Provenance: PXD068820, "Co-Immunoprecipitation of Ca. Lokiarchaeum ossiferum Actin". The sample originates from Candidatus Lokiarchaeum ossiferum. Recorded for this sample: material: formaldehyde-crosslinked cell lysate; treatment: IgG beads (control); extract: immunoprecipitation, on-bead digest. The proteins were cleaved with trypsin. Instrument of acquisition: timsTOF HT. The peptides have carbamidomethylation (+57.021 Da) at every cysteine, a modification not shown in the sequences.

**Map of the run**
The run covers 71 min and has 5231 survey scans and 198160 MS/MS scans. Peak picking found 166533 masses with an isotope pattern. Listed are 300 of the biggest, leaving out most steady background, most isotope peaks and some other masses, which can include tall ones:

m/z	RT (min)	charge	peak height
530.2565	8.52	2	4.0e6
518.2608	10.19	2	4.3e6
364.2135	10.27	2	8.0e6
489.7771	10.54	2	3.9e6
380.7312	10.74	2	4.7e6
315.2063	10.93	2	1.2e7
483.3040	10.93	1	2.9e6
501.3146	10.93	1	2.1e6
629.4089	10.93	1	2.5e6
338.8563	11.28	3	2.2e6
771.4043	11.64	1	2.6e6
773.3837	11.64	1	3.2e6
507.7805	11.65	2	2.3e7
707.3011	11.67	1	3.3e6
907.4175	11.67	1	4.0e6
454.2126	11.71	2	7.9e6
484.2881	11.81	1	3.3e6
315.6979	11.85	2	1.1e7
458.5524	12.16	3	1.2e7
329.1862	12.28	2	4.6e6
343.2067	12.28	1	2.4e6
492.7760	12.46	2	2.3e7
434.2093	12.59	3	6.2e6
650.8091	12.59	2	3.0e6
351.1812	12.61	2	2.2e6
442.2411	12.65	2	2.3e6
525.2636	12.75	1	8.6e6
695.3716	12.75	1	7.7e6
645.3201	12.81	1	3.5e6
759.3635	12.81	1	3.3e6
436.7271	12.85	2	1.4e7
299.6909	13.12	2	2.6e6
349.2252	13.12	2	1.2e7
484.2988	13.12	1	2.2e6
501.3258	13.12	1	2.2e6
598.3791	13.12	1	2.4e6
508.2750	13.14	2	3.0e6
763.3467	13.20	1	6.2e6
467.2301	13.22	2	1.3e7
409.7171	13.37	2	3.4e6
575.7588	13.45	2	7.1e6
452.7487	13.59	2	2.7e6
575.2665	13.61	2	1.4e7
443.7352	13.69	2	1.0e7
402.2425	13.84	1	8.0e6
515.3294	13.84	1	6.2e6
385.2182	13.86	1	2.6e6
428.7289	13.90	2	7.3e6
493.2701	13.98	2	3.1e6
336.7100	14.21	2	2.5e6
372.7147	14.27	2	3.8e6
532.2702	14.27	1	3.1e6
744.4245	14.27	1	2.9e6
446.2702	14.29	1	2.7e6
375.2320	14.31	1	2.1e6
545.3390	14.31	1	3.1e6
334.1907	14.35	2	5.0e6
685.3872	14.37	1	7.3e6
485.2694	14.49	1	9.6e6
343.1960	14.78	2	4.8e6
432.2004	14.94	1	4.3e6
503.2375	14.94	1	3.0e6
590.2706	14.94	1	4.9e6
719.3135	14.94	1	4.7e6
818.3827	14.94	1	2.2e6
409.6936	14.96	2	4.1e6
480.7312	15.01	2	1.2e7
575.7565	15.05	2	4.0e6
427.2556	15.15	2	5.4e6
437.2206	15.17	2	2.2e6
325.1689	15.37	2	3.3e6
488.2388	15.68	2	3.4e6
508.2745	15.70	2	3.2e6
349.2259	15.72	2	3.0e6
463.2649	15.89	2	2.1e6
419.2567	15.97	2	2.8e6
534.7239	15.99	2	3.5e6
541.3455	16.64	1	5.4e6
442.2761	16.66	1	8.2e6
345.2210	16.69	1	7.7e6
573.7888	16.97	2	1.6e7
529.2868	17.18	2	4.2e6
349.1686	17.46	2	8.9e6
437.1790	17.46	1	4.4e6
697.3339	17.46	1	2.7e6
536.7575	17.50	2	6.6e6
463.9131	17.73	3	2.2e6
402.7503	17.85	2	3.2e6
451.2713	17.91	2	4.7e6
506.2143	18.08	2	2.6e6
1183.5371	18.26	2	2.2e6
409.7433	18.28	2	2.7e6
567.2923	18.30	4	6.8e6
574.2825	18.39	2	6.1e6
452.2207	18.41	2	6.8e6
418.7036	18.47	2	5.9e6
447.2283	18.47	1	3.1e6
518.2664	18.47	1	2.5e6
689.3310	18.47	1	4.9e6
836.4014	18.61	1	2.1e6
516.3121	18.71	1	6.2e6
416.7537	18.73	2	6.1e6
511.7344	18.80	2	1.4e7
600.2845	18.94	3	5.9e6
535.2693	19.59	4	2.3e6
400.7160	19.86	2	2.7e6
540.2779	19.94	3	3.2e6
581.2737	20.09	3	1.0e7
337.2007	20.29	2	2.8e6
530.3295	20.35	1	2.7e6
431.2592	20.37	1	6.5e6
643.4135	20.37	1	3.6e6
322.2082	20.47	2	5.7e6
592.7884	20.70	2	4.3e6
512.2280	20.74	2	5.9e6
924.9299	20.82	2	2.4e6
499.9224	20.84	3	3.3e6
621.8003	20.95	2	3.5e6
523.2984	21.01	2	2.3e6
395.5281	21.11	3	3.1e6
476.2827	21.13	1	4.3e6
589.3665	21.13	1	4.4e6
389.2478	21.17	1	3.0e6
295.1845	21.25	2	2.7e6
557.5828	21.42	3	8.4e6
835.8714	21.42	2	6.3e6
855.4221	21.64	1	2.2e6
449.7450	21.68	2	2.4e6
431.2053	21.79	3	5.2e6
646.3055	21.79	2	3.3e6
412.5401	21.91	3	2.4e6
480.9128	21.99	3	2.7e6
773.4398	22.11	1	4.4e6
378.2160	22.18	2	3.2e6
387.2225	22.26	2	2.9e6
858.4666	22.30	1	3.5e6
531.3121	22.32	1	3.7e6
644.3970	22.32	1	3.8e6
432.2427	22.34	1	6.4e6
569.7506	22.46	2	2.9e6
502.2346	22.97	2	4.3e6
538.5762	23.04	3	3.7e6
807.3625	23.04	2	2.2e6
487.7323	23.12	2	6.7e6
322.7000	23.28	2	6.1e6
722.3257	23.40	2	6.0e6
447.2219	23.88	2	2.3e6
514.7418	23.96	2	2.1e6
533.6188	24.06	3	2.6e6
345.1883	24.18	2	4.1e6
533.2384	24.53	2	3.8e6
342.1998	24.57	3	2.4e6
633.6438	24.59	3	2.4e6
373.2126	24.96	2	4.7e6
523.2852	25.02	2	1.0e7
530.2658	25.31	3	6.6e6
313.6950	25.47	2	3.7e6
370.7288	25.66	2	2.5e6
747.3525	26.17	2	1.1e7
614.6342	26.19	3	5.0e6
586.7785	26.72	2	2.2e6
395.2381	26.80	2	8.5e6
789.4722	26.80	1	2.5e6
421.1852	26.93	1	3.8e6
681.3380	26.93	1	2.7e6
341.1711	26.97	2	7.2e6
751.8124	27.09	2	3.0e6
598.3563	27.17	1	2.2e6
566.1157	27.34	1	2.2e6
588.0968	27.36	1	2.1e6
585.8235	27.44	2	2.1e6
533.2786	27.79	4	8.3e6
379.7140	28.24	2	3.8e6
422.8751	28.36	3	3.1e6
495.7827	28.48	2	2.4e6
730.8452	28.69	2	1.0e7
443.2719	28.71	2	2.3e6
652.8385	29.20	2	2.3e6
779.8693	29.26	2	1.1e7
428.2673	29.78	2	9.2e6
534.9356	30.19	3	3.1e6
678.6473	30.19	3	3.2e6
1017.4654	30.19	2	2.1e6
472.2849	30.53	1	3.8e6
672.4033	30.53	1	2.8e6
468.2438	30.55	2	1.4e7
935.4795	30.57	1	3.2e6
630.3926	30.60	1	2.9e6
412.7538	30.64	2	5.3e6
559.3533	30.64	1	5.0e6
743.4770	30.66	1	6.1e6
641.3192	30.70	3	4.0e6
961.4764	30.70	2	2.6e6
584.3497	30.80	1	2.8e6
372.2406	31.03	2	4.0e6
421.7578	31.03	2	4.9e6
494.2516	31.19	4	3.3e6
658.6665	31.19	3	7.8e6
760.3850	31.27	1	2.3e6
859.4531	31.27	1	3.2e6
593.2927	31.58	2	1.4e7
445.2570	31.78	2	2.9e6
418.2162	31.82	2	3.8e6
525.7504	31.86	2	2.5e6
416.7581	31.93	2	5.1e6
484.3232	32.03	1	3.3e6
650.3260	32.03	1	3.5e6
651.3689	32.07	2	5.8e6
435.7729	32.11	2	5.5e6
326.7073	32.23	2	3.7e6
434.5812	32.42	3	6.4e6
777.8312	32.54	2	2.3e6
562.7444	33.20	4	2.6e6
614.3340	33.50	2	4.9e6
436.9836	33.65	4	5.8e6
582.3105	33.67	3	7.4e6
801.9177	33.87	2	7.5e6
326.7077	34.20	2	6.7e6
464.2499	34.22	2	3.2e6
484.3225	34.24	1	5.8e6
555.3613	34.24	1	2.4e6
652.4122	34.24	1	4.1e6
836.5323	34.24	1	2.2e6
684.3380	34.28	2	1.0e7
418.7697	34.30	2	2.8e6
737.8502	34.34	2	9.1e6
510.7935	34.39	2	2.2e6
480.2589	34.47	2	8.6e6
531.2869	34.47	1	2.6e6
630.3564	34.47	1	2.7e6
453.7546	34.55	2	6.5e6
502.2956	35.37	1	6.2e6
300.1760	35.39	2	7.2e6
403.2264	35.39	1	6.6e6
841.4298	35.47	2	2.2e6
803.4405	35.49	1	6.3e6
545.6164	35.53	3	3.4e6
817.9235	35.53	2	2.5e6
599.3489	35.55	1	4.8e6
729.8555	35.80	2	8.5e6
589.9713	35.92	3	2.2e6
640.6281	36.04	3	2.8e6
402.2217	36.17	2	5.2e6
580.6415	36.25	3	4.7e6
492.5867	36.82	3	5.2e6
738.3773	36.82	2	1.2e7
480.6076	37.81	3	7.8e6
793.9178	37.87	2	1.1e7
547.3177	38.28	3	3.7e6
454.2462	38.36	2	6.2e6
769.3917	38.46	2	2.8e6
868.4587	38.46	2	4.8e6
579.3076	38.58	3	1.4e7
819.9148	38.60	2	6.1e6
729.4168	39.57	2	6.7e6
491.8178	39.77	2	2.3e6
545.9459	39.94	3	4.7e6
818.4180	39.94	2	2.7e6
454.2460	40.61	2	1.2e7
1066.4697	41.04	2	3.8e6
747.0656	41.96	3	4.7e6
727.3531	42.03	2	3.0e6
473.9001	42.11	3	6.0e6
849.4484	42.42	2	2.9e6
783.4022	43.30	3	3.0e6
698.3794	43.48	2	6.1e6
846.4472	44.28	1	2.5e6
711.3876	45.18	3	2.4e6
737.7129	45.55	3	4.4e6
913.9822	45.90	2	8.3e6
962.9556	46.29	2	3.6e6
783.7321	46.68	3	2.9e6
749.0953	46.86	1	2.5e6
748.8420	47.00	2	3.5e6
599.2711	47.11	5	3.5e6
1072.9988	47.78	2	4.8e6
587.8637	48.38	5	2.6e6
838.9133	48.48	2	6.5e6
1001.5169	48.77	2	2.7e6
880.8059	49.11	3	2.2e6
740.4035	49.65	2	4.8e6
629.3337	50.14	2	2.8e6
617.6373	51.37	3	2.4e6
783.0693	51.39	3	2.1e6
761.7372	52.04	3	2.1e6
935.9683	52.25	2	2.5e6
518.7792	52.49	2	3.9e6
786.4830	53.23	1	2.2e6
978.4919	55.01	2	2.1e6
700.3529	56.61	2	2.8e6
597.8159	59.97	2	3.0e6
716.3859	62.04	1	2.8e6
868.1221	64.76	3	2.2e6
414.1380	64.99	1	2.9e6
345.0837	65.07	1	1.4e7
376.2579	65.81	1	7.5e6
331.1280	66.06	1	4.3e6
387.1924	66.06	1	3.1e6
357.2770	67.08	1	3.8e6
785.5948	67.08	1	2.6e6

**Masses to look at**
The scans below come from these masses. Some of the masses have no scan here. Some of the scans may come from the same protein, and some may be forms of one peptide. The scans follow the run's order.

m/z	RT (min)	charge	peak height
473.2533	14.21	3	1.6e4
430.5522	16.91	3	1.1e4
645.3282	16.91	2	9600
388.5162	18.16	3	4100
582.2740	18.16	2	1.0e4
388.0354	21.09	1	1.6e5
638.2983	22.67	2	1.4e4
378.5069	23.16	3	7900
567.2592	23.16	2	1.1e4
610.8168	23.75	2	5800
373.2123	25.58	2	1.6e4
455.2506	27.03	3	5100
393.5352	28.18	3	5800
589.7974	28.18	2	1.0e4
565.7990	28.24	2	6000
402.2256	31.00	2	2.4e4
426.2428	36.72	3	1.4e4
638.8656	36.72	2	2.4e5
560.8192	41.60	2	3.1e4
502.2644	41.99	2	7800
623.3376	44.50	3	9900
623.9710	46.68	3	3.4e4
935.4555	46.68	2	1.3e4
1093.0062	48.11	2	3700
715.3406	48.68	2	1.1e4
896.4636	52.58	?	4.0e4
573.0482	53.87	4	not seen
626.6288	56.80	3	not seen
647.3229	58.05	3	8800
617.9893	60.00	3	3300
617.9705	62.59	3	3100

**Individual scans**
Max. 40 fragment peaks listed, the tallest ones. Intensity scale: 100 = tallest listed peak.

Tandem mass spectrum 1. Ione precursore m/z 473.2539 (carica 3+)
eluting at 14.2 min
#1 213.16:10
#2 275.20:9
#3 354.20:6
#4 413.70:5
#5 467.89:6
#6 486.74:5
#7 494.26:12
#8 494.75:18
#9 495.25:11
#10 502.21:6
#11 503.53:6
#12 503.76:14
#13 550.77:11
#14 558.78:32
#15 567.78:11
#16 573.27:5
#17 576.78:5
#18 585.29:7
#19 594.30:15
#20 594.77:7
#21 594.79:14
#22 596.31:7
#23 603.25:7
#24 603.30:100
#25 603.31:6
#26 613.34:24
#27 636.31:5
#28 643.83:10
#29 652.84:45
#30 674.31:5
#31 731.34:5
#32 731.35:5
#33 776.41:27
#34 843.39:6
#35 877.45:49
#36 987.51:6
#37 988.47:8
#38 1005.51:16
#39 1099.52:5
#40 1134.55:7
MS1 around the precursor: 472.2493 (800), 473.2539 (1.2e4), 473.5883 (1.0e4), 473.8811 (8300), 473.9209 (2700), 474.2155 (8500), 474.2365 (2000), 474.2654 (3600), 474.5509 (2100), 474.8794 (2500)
Proposed sequence: IVAEQTYNSHKK, probability 99%
Protein: PD(D/E)XK endonuclease domain-containing protein (NEF87_002783, A0ABY6HSL3)
Interpreted peaks:
y8-H2O++ 494.26
y8-NH3++ 494.75
int(YNSH) 502.21
y9-H2O++ 558.78
y9++ 567.78
y10-H2O++ 594.30
y10-NH3++ 594.79
y5-NH3 596.31
y10++ 603.30
y5 613.34
y11-H2O++ 643.83
y11++ 652.84
y6 776.41
y7 877.45
y8-H2O 987.51
b9-H2O 988.47
y8 1005.51
y9 1134.55

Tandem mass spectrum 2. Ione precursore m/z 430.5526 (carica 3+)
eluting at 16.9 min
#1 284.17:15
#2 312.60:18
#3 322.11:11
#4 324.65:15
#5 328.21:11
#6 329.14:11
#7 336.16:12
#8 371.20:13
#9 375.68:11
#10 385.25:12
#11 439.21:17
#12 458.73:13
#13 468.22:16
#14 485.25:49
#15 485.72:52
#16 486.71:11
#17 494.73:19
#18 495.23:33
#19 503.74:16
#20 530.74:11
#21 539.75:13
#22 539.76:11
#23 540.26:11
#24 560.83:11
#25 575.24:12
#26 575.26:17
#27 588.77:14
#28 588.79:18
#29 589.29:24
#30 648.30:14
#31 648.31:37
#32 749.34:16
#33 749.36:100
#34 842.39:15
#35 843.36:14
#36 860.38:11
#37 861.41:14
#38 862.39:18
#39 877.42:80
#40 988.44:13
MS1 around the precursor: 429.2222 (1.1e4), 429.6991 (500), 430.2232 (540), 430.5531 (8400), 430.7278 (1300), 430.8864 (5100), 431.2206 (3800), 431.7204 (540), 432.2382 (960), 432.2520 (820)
Compared with scan 1, the neutral mass is about 128.10 Da lighter. Moved by the same mass, divided by the ion's charge: that scan's y6 to 648.31 (y5 here), y7 to 749.36 (y6 here), y8 to 877.42 (y7 here), y9++ to 503.74 (y8++ here), y11++ to 588.79 (y10++ here).
Proposed sequence: IVAEQTYNSHK, probability 99%
Protein: PD(D/E)XK endonuclease domain-containing protein (NEF87_002783, A0ABY6HSL3)
Interpreted peaks:
y2 284.17
y5++ 324.65
y8+++ 336.16
y3 371.20
y7++ 439.21
y4-NH3 468.22
y4 485.25
y8-H2O++ 494.73
y8++ 503.74
y9-NH3++ 530.74
y10++ 588.79
y10++ iso1 589.29
y5 648.31
y6 749.36
y7-NH3 860.38
y7 877.42
y8-H2O 988.44

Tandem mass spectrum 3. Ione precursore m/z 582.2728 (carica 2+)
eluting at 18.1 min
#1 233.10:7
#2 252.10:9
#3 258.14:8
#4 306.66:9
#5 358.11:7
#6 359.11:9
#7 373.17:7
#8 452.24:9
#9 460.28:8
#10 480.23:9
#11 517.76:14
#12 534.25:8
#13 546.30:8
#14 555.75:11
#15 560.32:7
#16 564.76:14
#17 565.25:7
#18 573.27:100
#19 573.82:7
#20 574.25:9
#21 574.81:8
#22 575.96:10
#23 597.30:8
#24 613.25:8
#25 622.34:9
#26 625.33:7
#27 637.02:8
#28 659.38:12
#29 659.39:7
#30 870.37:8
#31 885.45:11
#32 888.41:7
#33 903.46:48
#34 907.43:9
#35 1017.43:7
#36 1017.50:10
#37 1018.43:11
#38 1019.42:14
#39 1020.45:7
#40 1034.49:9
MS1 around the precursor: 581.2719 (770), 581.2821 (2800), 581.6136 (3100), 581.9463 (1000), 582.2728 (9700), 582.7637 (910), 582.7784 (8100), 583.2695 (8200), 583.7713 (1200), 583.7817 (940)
Proposed sequence: EMDELRNEK, probability 99%
Protein: Phosphoserine phosphatase (NEF87_004048, A0ABY6HWM6)
Interpreted peaks:
a2 233.10
y2-H2O 258.14
b3-H2O 358.11
y3-NH3 373.17
y7++ 452.24
y8++ 517.76
y4 546.30
precursor-H2O++ 573.27
y5 659.38
b7-H2O 870.37
y7-H2O 885.45
y7 903.46
b8 1017.43
y8 1034.49

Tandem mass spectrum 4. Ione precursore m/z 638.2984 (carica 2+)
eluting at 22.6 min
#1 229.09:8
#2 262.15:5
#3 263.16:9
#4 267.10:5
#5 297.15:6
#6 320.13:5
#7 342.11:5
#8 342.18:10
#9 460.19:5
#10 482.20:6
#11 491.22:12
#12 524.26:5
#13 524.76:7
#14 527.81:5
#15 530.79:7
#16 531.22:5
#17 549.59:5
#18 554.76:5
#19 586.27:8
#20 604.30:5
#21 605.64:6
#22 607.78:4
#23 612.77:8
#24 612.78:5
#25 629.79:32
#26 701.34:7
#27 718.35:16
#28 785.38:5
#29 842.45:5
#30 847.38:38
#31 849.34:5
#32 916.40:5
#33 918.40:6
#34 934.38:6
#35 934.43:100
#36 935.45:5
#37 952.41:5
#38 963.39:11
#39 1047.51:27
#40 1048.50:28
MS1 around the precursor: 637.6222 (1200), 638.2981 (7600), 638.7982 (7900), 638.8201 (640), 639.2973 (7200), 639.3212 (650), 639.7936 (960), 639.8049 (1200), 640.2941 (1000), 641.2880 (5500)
Proposed sequence: NNISENLNDSR, probability 99%
Protein: Phosphoserine phosphatase (NEF87_004048, A0ABY6HWM6)
Interpreted peaks:
b2 229.09
y2 262.15
b3 342.18
y4 491.22
y9++ 524.26
y5 604.30
precursor-NH3++ 629.79
y6 718.35
b7 785.38
y7 847.38
y8-H2O 916.40
y8 934.43
y9 1047.51

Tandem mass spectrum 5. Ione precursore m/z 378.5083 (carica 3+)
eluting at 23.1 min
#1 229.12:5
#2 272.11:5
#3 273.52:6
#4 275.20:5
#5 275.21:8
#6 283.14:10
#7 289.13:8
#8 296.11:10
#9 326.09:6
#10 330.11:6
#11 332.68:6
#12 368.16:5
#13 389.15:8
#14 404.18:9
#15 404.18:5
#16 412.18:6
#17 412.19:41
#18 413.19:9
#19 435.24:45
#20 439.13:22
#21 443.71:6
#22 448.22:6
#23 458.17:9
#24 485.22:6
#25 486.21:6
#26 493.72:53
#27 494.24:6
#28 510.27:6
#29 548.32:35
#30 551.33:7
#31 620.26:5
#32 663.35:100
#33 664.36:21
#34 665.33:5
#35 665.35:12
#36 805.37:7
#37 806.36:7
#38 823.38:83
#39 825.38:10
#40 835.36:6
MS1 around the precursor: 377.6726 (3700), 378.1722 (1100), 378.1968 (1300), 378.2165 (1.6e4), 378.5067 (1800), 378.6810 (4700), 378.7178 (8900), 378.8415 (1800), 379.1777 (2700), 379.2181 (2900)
Proposed sequence: FYCDICKK, probability 99%
Protein: Uncharacterized protein (NEF87_003476, A0ABY6HX84)
Interpreted peaks:
int(DI) 229.12
y2 275.21
int(CDI) 389.15
y6++ 412.19
y3 435.24
int(YCD) 439.13
y7-NH3++ 485.22
y7++ 493.72
y4 548.32
y5 663.35
y6-H2O 805.37
y6-NH3 806.36
y6 823.38

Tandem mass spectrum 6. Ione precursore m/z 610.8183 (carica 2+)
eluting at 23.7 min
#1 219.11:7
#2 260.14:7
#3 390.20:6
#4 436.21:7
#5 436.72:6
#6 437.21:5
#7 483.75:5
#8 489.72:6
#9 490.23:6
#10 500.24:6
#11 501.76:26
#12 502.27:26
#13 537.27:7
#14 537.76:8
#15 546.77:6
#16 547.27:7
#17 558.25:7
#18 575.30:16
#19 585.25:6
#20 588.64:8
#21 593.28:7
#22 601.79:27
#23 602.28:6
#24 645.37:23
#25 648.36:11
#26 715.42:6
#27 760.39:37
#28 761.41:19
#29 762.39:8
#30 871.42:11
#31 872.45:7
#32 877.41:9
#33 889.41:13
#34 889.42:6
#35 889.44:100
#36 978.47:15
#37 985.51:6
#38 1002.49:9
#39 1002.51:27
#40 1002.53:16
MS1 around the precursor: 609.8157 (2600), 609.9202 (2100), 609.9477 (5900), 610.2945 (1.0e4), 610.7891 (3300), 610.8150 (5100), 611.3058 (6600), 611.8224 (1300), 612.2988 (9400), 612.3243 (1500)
Proposed sequence: AFLEDAANNKK, probability 99%
Protein: Phosphoserine phosphatase (NEF87_004048, A0ABY6HWM6)
Interpreted peaks:
b2 219.11
int(FLE) 390.20
y8-H2O++ 436.21
y9++ 501.76
b10++ 537.76
b5-H2O 558.25
y10++ 575.30
y6 645.37
y7 760.39
y8-H2O 871.42
y8 889.44
y9-NH3 985.51
y9 1002.53

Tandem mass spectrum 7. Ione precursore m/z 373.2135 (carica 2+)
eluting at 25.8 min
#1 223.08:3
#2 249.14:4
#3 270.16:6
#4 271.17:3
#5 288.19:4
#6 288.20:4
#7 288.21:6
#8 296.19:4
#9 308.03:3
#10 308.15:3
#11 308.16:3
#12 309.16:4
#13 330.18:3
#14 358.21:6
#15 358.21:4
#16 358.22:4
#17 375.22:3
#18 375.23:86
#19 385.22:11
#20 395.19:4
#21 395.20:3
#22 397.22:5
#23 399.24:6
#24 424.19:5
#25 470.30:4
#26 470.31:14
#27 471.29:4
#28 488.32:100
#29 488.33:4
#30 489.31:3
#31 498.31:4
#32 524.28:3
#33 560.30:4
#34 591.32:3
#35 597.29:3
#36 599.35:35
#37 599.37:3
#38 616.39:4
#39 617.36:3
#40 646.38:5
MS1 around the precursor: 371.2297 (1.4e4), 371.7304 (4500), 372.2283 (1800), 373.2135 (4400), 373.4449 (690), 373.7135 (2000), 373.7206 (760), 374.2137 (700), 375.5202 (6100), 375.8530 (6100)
Proposed sequence: GAELSLR, probability 98%
Protein: Tryptophanase (NEF87_003684, A0ABY6HY85)
Interpreted peaks:
y2-NH3 271.17
y2 288.21
y3-NH3 358.21
y3 375.23
y4-H2O 470.31
y4-NH3 471.29
y4 488.32
y5-H2O 599.35
y5 617.36

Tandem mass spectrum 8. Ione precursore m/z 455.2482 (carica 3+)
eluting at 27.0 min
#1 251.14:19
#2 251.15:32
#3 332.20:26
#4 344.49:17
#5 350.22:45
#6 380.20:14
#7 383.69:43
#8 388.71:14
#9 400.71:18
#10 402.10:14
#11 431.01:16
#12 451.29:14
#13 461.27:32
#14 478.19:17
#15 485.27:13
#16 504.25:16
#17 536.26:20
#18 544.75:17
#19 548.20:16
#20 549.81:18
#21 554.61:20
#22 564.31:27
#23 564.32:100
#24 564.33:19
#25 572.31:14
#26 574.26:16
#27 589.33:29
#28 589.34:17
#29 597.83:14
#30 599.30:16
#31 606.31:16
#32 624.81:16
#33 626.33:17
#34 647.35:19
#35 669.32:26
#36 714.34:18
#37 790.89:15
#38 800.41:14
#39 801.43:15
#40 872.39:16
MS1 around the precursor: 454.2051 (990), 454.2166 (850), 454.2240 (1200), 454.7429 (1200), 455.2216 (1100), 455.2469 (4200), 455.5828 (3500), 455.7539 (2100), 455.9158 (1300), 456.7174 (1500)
Proposed sequence: IHVVDPNQNSLK, probability 90%
Protein: Gfo/Idh/MocA-like oxidoreductase N-terminal domain-containing protein (NEF87_004344, A0ABY6I026)
Interpreted peaks:
b2 251.15
b3-H2O 332.20
b3 350.22
y7++ 400.71
y4 461.27
b5 564.32
y5-NH3 572.31
y5 589.33
y7 800.41

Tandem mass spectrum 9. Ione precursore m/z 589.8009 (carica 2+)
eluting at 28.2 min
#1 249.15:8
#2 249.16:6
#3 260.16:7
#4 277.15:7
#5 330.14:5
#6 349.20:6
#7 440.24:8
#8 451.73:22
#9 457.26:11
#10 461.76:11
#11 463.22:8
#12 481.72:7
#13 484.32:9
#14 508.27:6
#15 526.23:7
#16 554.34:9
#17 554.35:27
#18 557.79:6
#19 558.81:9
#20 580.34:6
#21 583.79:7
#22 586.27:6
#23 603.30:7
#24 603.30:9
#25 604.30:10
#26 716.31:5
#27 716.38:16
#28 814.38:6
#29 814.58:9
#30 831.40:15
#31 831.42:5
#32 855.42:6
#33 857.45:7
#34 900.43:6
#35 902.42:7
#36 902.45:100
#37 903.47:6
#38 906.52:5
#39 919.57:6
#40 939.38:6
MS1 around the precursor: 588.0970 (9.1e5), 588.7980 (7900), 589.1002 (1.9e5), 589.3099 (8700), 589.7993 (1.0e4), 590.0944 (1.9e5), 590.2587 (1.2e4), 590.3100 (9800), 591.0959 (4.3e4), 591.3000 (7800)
Proposed sequence: YIADIYHQR, probability 99%
Protein: Phosphoserine phosphatase (NEF87_004048, A0ABY6HWM6)
Interpreted peaks:
a2 249.16
b2 277.15
y3 440.24
y7++ 451.73
b4 463.22
y8++ 508.27
y4-NH3 586.27
y4 603.30
y5 716.38
y6-NH3 814.38
y6 831.40
y7 902.45

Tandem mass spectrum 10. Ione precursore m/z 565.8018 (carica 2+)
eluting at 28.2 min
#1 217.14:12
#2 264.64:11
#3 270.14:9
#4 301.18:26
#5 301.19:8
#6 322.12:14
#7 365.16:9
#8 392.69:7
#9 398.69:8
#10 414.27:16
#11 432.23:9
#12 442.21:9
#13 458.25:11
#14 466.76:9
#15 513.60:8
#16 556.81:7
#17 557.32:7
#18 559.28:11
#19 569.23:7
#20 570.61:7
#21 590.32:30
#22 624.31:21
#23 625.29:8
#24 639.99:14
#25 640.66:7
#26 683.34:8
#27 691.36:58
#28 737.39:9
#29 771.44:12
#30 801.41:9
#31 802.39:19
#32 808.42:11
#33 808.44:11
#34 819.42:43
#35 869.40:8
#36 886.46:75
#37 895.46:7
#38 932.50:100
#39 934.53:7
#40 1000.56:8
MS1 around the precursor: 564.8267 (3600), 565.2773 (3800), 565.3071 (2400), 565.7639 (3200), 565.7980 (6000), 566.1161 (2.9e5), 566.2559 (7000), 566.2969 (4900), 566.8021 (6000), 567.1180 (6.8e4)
Proposed sequence: MIDQTQLPGK, probability 90%
Protein: Putative methylthioribose-1-phosphate isomerase (NEF87_003873, A0ABY6HVN6)
Interpreted peaks:
a2 217.14
y3 301.19
y4 414.27
y7 771.44
y8 886.46
Likely interfering peptide: VVIQTSEINK, 2+, precursor 565.83. Ions: y5 590.32, y6 691.36, y7 819.42, y8 932.50

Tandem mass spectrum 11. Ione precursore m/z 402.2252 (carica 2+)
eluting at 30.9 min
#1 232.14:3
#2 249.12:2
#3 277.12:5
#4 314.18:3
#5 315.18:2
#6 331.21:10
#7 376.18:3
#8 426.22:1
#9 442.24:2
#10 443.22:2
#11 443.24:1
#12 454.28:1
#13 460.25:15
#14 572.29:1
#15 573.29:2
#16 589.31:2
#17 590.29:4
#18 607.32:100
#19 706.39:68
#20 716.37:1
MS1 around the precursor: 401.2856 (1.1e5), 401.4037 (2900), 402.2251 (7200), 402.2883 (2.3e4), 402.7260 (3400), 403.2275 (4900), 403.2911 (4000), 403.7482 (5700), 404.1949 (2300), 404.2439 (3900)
Proposed sequence: PVFEVGR, probability 99%
Protein: 50S ribosomal protein L14e (NEF87_001853, A0ABY6HPX6)
Interpreted peaks:
y2 232.14
int(FE-CO) 249.12
int(FE) 277.12
y3-NH3 314.18
y3 331.21
int(VFE) 376.18
y4-H2O 442.24
y4-NH3 443.22
y4 460.25
y5-H2O 589.31
y5-NH3 590.29
y5 607.32
y6 706.39

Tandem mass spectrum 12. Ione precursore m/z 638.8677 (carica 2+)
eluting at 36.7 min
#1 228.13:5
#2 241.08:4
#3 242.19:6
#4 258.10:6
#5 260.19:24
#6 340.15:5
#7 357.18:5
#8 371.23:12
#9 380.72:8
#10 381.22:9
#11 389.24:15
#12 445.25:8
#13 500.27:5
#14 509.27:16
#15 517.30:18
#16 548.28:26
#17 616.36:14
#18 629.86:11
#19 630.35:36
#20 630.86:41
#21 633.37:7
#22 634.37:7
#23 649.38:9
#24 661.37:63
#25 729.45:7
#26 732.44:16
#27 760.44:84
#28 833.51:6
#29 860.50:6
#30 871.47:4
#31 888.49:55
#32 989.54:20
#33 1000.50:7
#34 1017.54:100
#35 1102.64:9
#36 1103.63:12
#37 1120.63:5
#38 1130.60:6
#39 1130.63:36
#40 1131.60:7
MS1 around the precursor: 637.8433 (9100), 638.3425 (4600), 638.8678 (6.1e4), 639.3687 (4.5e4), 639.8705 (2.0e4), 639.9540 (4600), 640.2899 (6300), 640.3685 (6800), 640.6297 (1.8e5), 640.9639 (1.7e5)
Proposed sequence: RVYEIVQELK, probability 99%
Protein: Uncharacterized protein (NEF87_000420, A0ABY6HL61)
Interpreted peaks:
int(VQ) 228.13
y2-H2O 242.19
y2 260.19
int(VQE) 357.18
y3-H2O 371.23
b6++ 380.72
y3 389.24
y4-NH3 500.27
b8++ 509.27
y4 517.30
b4 548.28
y5 616.36
precursor-H2O++ 629.86
precursor-NH3++ 630.35
precursor-NH3++ iso1 630.86
a5 633.37
b5 661.37
y6 729.45
a6 732.44
b6 760.44
a7 860.50
b7-NH3 871.47
b7 888.49
a8 989.54
b8-NH3 1000.50
b8 1017.54
y9 1120.63
b9 1130.63

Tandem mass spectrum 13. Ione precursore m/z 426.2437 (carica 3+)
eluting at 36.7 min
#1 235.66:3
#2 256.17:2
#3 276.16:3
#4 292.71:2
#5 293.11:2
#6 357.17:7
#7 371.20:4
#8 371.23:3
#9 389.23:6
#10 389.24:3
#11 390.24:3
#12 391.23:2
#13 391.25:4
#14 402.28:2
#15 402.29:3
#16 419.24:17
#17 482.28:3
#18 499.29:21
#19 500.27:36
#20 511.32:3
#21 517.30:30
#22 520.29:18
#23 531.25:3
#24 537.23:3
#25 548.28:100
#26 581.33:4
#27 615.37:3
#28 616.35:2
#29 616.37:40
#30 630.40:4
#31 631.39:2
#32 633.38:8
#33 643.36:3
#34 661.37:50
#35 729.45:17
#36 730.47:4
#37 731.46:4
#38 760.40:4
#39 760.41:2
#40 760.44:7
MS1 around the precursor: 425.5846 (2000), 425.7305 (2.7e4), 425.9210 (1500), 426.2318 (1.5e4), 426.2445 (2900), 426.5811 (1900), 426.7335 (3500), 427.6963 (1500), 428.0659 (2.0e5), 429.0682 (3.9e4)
The same neutral mass as scan 12, at another charge and at about the same time. Recurring here: that scan's b4, b5, b6, y3, y4, y5 and y6.
Proposed sequence: RVYEIVQELK, probability 99%
Protein: Uncharacterized protein (NEF87_000420, A0ABY6HL61)
Interpreted peaks:
int(QEL) 371.20
y3-H2O 371.23
y3 389.24
a3 391.25
b3 419.24
y4-H2O 499.29
y4-NH3 500.27
y4 517.30
a4 520.29
b4-NH3 531.25
b4 548.28
y5 616.37
a5 633.38
b5-H2O 643.36
b5 661.37
y6 729.45
b6 760.44

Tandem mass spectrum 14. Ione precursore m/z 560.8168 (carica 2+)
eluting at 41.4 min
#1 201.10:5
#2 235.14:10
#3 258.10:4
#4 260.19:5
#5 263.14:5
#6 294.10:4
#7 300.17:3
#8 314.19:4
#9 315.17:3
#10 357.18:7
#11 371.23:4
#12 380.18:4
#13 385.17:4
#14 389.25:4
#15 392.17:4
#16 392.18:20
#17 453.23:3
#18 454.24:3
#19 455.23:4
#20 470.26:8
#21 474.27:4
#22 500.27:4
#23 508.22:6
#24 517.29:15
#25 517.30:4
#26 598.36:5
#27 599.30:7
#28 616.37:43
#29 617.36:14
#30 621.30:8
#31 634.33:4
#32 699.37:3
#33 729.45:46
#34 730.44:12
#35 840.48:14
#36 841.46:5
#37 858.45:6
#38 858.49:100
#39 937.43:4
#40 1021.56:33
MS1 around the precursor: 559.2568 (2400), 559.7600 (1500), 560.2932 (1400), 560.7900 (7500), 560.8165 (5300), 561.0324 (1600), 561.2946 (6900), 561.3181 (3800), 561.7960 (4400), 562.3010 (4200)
Against scan 13, the neutral mass is about 156.09 Da lighter. Shared peaks include scan 13's y4, y5 and y6. Shifted by that mass: scan 13's b4 to 392.18 (b3 here).
Proposed sequence: VYEIVQELK, probability 99%
Protein: Uncharacterized protein (NEF87_000420, A0ABY6HL61)
Interpreted peaks:
a2 235.14
y2 260.19
b2 263.14
y5-NH3++ 300.17
int(VQE) 357.18
y3-H2O 371.23
b3 392.18
y4-NH3 500.27
y4 517.29
y5-H2O 598.36
y5 616.37
y6 729.45
y7-H2O 840.48
y7-NH3 841.46
y7 858.49
y8 1021.56

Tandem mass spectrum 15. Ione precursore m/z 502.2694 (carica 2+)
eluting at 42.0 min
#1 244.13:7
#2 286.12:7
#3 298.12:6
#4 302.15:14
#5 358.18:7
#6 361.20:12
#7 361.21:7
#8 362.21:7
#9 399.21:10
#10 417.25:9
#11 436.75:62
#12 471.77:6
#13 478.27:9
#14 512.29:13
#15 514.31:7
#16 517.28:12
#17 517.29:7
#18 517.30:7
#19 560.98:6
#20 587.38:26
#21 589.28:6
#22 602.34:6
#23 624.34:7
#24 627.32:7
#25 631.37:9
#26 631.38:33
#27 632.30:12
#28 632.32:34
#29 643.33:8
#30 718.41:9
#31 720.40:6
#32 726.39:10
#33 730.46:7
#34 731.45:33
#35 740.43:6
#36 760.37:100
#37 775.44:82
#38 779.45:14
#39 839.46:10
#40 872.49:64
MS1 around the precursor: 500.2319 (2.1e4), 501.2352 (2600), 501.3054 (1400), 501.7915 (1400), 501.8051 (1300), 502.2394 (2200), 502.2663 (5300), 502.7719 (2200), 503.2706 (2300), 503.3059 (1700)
Proposed sequence: MPGMLIVDK, probability 99%
Protein: Alkyl hydroperoxide reductase subunit C/ Thiol specific antioxidant domain-containing protein (NEF87_000911, A0ABY6HQ03)
Interpreted peaks:
y2-H2O 244.13
int(GML) 302.15
y3 361.21
y8++ 436.75
int(PGMLI) 512.29
y5 587.38
b6 643.33
y7 775.44
y8 872.49

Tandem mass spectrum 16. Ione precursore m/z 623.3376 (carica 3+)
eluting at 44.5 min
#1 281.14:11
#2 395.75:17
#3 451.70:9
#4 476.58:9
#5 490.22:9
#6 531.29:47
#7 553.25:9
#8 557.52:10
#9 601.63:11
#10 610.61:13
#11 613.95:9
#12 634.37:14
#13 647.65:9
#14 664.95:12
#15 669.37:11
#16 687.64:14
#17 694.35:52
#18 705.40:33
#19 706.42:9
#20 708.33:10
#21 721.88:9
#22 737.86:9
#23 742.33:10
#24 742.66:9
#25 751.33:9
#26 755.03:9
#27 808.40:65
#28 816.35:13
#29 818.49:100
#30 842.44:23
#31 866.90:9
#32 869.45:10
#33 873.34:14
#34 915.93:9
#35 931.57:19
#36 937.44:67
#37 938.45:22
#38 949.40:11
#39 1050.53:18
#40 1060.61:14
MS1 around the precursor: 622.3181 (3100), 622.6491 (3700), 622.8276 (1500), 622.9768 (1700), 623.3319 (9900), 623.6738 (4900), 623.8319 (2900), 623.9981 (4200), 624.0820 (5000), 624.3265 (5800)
Proposed sequence: IALVHNGIIENYQDLR, probability 90%
Protein: glutamine--fructose-6-phosphate transaminase (isomerizing) (NEF87_001824, A0ABY6HSU1)
Interpreted peaks:
y4 531.29
b12++ 669.37
y5 694.35
b7 705.40
y6 808.40
b8 818.49
y14++ 842.44
y15-NH3++ 869.45
b9 931.57
y7 937.44
y8 1050.53
b10 1060.61

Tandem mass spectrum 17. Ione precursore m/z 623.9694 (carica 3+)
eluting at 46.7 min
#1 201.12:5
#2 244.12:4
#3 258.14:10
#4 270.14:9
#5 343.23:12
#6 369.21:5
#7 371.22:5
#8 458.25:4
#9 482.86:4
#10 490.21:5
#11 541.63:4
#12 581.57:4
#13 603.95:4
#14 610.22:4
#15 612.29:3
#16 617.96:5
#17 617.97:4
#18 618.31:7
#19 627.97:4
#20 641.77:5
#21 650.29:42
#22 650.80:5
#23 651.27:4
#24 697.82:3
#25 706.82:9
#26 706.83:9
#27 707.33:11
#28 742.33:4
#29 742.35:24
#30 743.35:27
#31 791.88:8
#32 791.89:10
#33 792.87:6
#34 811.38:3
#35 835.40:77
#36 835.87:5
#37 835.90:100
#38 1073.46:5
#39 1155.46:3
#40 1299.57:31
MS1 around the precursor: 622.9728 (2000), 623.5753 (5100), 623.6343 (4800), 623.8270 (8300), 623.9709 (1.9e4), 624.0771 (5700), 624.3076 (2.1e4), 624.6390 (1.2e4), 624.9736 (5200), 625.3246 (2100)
Proposed sequence: TVSVALPEDFCNDFKK, probability 90%
Protein: Uncharacterized protein (NEF87_003476, A0ABY6HX84)
Interpreted peaks:
b4-H2O 369.21
precursor-H2O+++ 617.97
y10-NH3++ 641.77
y10++ 650.29
y11-H2O++ 697.82
y11++ 706.83
y12++ 742.35
y13++ 791.89
y6 811.38
y14++ 835.40
y14++ iso1 835.90
y8 1073.46
y10 1299.57

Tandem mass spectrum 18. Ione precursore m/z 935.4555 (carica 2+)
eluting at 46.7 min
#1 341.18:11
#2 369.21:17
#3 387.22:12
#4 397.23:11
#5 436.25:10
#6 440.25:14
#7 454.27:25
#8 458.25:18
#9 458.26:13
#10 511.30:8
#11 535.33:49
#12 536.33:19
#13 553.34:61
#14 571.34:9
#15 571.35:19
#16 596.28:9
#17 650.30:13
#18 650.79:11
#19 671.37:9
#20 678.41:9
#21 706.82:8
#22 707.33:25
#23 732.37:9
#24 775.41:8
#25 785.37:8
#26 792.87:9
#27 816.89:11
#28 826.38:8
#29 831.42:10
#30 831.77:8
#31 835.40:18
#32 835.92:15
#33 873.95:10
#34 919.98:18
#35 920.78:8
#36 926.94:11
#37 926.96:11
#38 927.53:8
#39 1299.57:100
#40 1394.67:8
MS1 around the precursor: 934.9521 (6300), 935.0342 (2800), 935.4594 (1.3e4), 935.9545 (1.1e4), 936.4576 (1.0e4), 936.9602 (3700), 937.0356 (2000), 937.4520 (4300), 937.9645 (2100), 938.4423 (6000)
Same neutral mass as scan 17, in a different charge state and at about the same time. Shared peaks include that scan's y10, y10++, y11++ and y14++.
Proposed sequence: TVSVALPEDFCNDFKK, probability 90%
Protein: Uncharacterized protein (NEF87_003476, A0ABY6HX84)
Interpreted peaks:
b4-H2O 369.21
b4 387.22
b5-H2O 440.25
b5 458.26
b6-H2O 553.34
b6 571.35
y10++ 650.30
y11++ 706.82
y14++ 835.40
precursor-NH3++ 926.94
y10 1299.57

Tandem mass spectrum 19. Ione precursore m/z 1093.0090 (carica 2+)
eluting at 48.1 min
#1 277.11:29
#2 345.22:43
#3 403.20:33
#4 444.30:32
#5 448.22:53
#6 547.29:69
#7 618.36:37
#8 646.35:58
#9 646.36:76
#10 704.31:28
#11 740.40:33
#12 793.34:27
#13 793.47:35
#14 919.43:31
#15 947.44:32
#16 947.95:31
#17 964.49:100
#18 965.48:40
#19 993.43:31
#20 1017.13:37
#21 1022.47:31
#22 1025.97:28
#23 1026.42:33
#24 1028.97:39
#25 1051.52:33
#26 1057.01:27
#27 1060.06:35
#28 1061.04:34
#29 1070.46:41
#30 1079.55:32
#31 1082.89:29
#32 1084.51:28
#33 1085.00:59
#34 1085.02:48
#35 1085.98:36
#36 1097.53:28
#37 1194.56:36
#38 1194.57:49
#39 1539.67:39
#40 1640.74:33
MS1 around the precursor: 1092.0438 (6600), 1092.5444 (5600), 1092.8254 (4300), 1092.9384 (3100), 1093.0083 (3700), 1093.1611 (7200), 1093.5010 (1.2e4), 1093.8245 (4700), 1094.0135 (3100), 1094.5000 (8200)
Proposed sequence: GAYGVVVCDADNPEYMVVAR, probability 90%
Protein: glutamine--fructose-6-phosphate transaminase (isomerizing) (NEF87_001824, A0ABY6HSU1)
Interpreted peaks:
y3 345.22
y4 444.30
b5 448.22
b6 547.29
a7 618.36
b7 646.35
y17++ 947.44
y8 964.49
y18++ 1028.97
precursor-NH3++ 1084.51
precursor-NH3++ iso1 1085.00
y13 1539.67

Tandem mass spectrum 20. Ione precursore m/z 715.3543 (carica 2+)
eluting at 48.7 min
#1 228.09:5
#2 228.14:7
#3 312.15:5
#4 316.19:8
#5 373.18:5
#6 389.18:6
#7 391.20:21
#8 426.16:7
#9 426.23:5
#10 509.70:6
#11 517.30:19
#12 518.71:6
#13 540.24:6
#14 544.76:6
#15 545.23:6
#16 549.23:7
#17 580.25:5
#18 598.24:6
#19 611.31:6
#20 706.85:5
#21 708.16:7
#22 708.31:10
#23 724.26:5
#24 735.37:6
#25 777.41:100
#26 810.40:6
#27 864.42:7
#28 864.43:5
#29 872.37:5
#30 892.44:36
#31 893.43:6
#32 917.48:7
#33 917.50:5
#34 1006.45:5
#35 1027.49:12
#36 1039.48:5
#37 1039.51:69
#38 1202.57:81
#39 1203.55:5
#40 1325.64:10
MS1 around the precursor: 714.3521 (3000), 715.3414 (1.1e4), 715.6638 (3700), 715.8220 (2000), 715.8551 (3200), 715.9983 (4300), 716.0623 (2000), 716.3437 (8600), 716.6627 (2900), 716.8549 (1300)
Proposed sequence: NIYFDPYQLEK, probability 99%
Protein: MBL fold metallo-hydrolase (NEF87_000826, A0ABY6HMA0)
Interpreted peaks:
b2 228.14
int(PYQ) 389.18
b3 391.20
int(YFD) 426.16
y4 517.30
precursor-NH3++ 706.85
y6 777.41
y7 892.44
y8 1039.51
y9 1202.57

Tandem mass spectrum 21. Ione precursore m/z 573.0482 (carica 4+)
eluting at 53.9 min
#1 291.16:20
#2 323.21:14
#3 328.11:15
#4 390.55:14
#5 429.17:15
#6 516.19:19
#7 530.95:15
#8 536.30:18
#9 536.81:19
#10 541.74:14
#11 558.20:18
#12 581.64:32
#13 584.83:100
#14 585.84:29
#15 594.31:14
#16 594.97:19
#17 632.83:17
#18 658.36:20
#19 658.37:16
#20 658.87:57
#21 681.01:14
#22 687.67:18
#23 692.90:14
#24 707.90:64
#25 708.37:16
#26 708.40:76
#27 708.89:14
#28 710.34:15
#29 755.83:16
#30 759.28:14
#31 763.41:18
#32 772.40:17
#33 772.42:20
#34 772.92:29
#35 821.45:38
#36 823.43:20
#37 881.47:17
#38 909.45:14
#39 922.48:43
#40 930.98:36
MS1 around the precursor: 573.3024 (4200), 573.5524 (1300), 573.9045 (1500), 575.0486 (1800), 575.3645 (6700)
Proposed sequence: LVSETDTEVFPHLIEEFRK, probability 90%
Protein: glutamine--fructose-6-phosphate transaminase (isomerizing) (NEF87_001824, A0ABY6HSU1)
Interpreted peaks:
y8++ 536.30
y9++ 584.83
y10++ 658.36
y11++ 707.90
y5 708.37
y11++ iso1 708.40
y12-H2O++ 763.41
y12++ 772.42
y12++ iso1 772.92
y6 821.45
y15-NH3++ 922.48
y15++ 930.98

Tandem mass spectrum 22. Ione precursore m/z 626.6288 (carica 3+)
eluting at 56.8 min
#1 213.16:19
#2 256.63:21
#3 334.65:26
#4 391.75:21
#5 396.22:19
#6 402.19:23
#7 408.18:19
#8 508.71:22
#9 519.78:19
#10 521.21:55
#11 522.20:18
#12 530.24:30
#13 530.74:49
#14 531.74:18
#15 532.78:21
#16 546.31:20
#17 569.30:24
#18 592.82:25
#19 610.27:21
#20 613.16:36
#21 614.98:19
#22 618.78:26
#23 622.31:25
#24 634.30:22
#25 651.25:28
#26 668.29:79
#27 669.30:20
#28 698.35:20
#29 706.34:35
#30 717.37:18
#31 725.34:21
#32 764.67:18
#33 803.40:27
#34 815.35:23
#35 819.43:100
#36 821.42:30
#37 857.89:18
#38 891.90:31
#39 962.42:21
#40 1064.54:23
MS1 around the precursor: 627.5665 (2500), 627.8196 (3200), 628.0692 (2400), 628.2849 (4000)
Proposed sequence: VADKYEIPFFFDACR, probability 90%
Protein: Tryptophanase (NEF87_003684, A0ABY6HY85)
Interpreted peaks:
y5++ 334.65
y6++ 408.18
y4 521.21
y8++ 530.24
y5-NH3 651.25
y5 668.29
b6 706.34
y6 815.35
b7 819.43
y7 962.42

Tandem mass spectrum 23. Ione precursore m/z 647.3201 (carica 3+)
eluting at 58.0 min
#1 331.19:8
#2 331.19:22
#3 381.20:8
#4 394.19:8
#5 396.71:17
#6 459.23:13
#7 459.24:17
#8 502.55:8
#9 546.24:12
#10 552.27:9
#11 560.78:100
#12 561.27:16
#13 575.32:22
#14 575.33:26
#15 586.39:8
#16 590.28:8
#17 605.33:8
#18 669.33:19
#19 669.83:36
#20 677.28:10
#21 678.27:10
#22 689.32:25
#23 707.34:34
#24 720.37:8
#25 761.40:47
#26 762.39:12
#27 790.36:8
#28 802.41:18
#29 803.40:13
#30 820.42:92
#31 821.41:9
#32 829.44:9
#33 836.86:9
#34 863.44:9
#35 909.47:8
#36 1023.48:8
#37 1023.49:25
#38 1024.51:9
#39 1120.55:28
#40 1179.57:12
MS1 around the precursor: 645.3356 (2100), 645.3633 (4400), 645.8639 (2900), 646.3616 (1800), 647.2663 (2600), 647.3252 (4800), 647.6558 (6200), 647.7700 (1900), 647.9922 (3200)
Proposed sequence: TNKFESLPDFWMIPSK, probability 90%
Protein: PD(D/E)XK endonuclease domain-containing protein (NEF87_002783, A0ABY6HSL3)
Interpreted peaks:
y3 331.19
y6++ 381.20
b8++ 459.24
int(PDFW) 546.24
y9-NH3++ 552.27
y9++ 560.78
y5 575.32
b10++ 590.28
b6-H2O 689.32
b6 707.34
y6 761.40
int(PDFWMI) 790.36
b7-H2O 802.41
b7-NH3 803.40
b7 820.42
y8 1023.49
y9 1120.55
b10 1179.57

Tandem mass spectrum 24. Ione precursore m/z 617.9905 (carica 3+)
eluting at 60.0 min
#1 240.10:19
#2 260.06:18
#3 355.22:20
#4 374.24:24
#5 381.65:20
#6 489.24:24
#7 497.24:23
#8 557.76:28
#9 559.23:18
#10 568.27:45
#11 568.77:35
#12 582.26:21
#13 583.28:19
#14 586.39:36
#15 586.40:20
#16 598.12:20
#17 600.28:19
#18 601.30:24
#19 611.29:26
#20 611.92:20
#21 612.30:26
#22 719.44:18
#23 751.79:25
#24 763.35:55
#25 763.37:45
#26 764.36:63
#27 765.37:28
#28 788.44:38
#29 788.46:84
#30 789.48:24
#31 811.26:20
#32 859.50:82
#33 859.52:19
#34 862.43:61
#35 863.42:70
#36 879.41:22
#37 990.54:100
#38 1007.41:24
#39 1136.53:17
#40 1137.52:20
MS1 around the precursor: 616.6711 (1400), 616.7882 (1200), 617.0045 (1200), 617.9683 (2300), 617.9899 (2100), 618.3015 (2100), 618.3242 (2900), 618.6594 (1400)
Proposed sequence: RPTMNYVMAAMVILNK, probability 99%
Protein: DNA/RNA-binding protein Alba (albA, A0ABY6HSQ8)
Interpreted peaks:
y3 374.24
b8++ 497.24
b10++ 568.27
y5 586.39
b5 600.28
b6 763.35
y7 788.46
y8 859.50
b7 862.43
y9 990.54

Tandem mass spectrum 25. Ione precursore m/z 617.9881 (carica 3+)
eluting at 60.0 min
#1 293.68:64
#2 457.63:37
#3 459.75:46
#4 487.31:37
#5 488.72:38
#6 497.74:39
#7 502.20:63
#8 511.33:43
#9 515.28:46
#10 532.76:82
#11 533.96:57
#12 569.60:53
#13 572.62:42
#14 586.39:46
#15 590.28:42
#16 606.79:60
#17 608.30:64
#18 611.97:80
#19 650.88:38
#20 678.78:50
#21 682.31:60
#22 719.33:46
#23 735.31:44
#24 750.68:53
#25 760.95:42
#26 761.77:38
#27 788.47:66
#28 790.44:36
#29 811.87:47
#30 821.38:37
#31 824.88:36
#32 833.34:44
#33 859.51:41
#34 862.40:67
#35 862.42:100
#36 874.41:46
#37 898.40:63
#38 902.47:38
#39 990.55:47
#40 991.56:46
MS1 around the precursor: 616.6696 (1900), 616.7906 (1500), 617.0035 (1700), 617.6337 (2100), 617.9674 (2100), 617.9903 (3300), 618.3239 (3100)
Same precursor as scan 24 and at about the same time. The peaks in common include that scan's b7, y5, y7, y8 and y9.
Proposed sequence: RPTMNYVMAAMVILNK, probability 90%
Protein: DNA/RNA-binding protein Alba (albA, A0ABY6HSQ8)
Interpreted peaks:
y4 487.31
b8-NH3++ 488.72
b9++ 532.76
y5 586.39
y7 788.47
y8 859.51
b7 862.42
y9 990.55

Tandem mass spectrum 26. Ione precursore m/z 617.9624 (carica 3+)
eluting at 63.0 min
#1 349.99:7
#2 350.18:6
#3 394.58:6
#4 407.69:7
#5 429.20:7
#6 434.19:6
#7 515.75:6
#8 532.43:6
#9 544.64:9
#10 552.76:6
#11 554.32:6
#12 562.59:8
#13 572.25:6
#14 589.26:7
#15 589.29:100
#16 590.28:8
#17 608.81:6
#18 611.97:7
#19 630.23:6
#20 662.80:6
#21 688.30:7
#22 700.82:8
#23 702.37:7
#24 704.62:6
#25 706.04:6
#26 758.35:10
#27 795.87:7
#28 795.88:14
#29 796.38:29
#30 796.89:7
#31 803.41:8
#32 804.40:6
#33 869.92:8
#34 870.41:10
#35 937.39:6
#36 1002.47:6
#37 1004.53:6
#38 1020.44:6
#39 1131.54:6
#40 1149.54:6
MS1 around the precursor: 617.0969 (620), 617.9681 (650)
Proposed sequence: no confident match

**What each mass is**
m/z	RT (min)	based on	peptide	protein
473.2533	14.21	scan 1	IVAEQTYNSHKK	PD(D/E)XK endonuclease domain-containing protein (A0ABY6HSL3)
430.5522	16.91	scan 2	IVAEQTYNSHK	PD(D/E)XK endonuclease domain-containing protein (A0ABY6HSL3)
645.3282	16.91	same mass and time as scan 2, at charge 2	IVAEQTYNSHK	PD(D/E)XK endonuclease domain-containing protein (A0ABY6HSL3)
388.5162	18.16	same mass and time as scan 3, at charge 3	EMDELRNEK	Phosphoserine phosphatase (A0ABY6HWM6)
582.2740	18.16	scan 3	EMDELRNEK	Phosphoserine phosphatase (A0ABY6HWM6)
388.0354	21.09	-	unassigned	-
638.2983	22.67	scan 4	NNISENLNDSR	Phosphoserine phosphatase (A0ABY6HWM6)
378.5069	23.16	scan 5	FYCDICKK	Uncharacterized protein (A0ABY6HX84)
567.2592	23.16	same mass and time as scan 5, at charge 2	FYCDICKK	Uncharacterized protein (A0ABY6HX84)
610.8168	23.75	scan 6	AFLEDAANNKK	Phosphoserine phosphatase (A0ABY6HWM6)
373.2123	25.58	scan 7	GAELSLR	Tryptophanase (A0ABY6HY85)
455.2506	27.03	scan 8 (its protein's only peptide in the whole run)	IHVVDPNQNSLK	Gfo/Idh/MocA-like oxidoreductase N-terminal domain-containing protein (A0ABY6I026) (rests on one peptide)
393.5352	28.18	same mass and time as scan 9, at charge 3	YIADIYHQR	Phosphoserine phosphatase (A0ABY6HWM6)
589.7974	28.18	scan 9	YIADIYHQR	Phosphoserine phosphatase (A0ABY6HWM6)
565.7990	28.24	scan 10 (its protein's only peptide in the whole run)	MIDQTQLPGK	Putative methylthioribose-1-phosphate isomerase (A0ABY6HVN6) (rests on one peptide)
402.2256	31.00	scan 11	PVFEVGR	50S ribosomal protein L14e (A0ABY6HPX6)
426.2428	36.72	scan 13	RVYEIVQELK	Uncharacterized protein (A0ABY6HL61)
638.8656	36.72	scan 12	RVYEIVQELK	Uncharacterized protein (A0ABY6HL61)
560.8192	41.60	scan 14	VYEIVQELK	Uncharacterized protein (A0ABY6HL61)
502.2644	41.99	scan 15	MPGMLIVDK	Alkyl hydroperoxide reductase subunit C/ Thiol specific antioxidant domain-containing protein (A0ABY6HQ03)
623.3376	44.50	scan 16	IALVHNGIIENYQDLR	glutamine--fructose-6-phosphate transaminase (isomerizing) (A0ABY6HSU1)
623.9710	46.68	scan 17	TVSVALPEDFCNDFKK	Uncharacterized protein (A0ABY6HX84)
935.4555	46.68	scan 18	TVSVALPEDFCNDFKK	Uncharacterized protein (A0ABY6HX84)
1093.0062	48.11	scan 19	GAYGVVVCDADNPEYMVVAR	glutamine--fructose-6-phosphate transaminase (isomerizing) (A0ABY6HSU1)
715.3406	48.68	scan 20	NIYFDPYQLEK	MBL fold metallo-hydrolase (A0ABY6HMA0)
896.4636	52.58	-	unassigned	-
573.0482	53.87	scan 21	LVSETDTEVFPHLIEEFRK	glutamine--fructose-6-phosphate transaminase (isomerizing) (A0ABY6HSU1)
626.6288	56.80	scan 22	VADKYEIPFFFDACR	Tryptophanase (A0ABY6HY85)
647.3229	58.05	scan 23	TNKFESLPDFWMIPSK	PD(D/E)XK endonuclease domain-containing protein (A0ABY6HSL3)
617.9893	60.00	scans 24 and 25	RPTMNYVMAAMVILNK	albA
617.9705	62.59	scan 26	unassigned	-

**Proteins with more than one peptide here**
- Scans 1, 2 and 23: 3 peptides of PD(D/E)XK endonuclease domain-containing protein (NEF87_002783, A0ABY6HSL3). These scans cover residues 84-111 of its 154 residues.
- Scans 3, 4, 6 and 9: 4 peptides of Phosphoserine phosphatase (NEF87_004048, A0ABY6HWM6). These scans cover residues 180-190, 308-316, 328-336 and 391-401 of its 401 residues.
- Scans 5, 17 and 18: 2 peptides of Uncharacterized protein (NEF87_003476, A0ABY6HX84). These scans cover residues 8-31 of its 72 residues.
- Scans 7 and 22: 2 peptides of Tryptophanase (NEF87_003684, A0ABY6HY85). These scans cover residues 268-282 and 521-527 of its 538 residues.
- Scans 12, 13 and 14: 2 peptides of Uncharacterized protein (NEF87_000420, A0ABY6HL61). These scans cover residues 10-19 of its 88 residues.
- Scans 16, 19 and 21: 3 peptides of glutamine--fructose-6-phosphate transaminase (isomerizing) (NEF87_001824, A0ABY6HSU1). These scans cover residues 98-113, 123-141 and 159-178 of its 616 residues.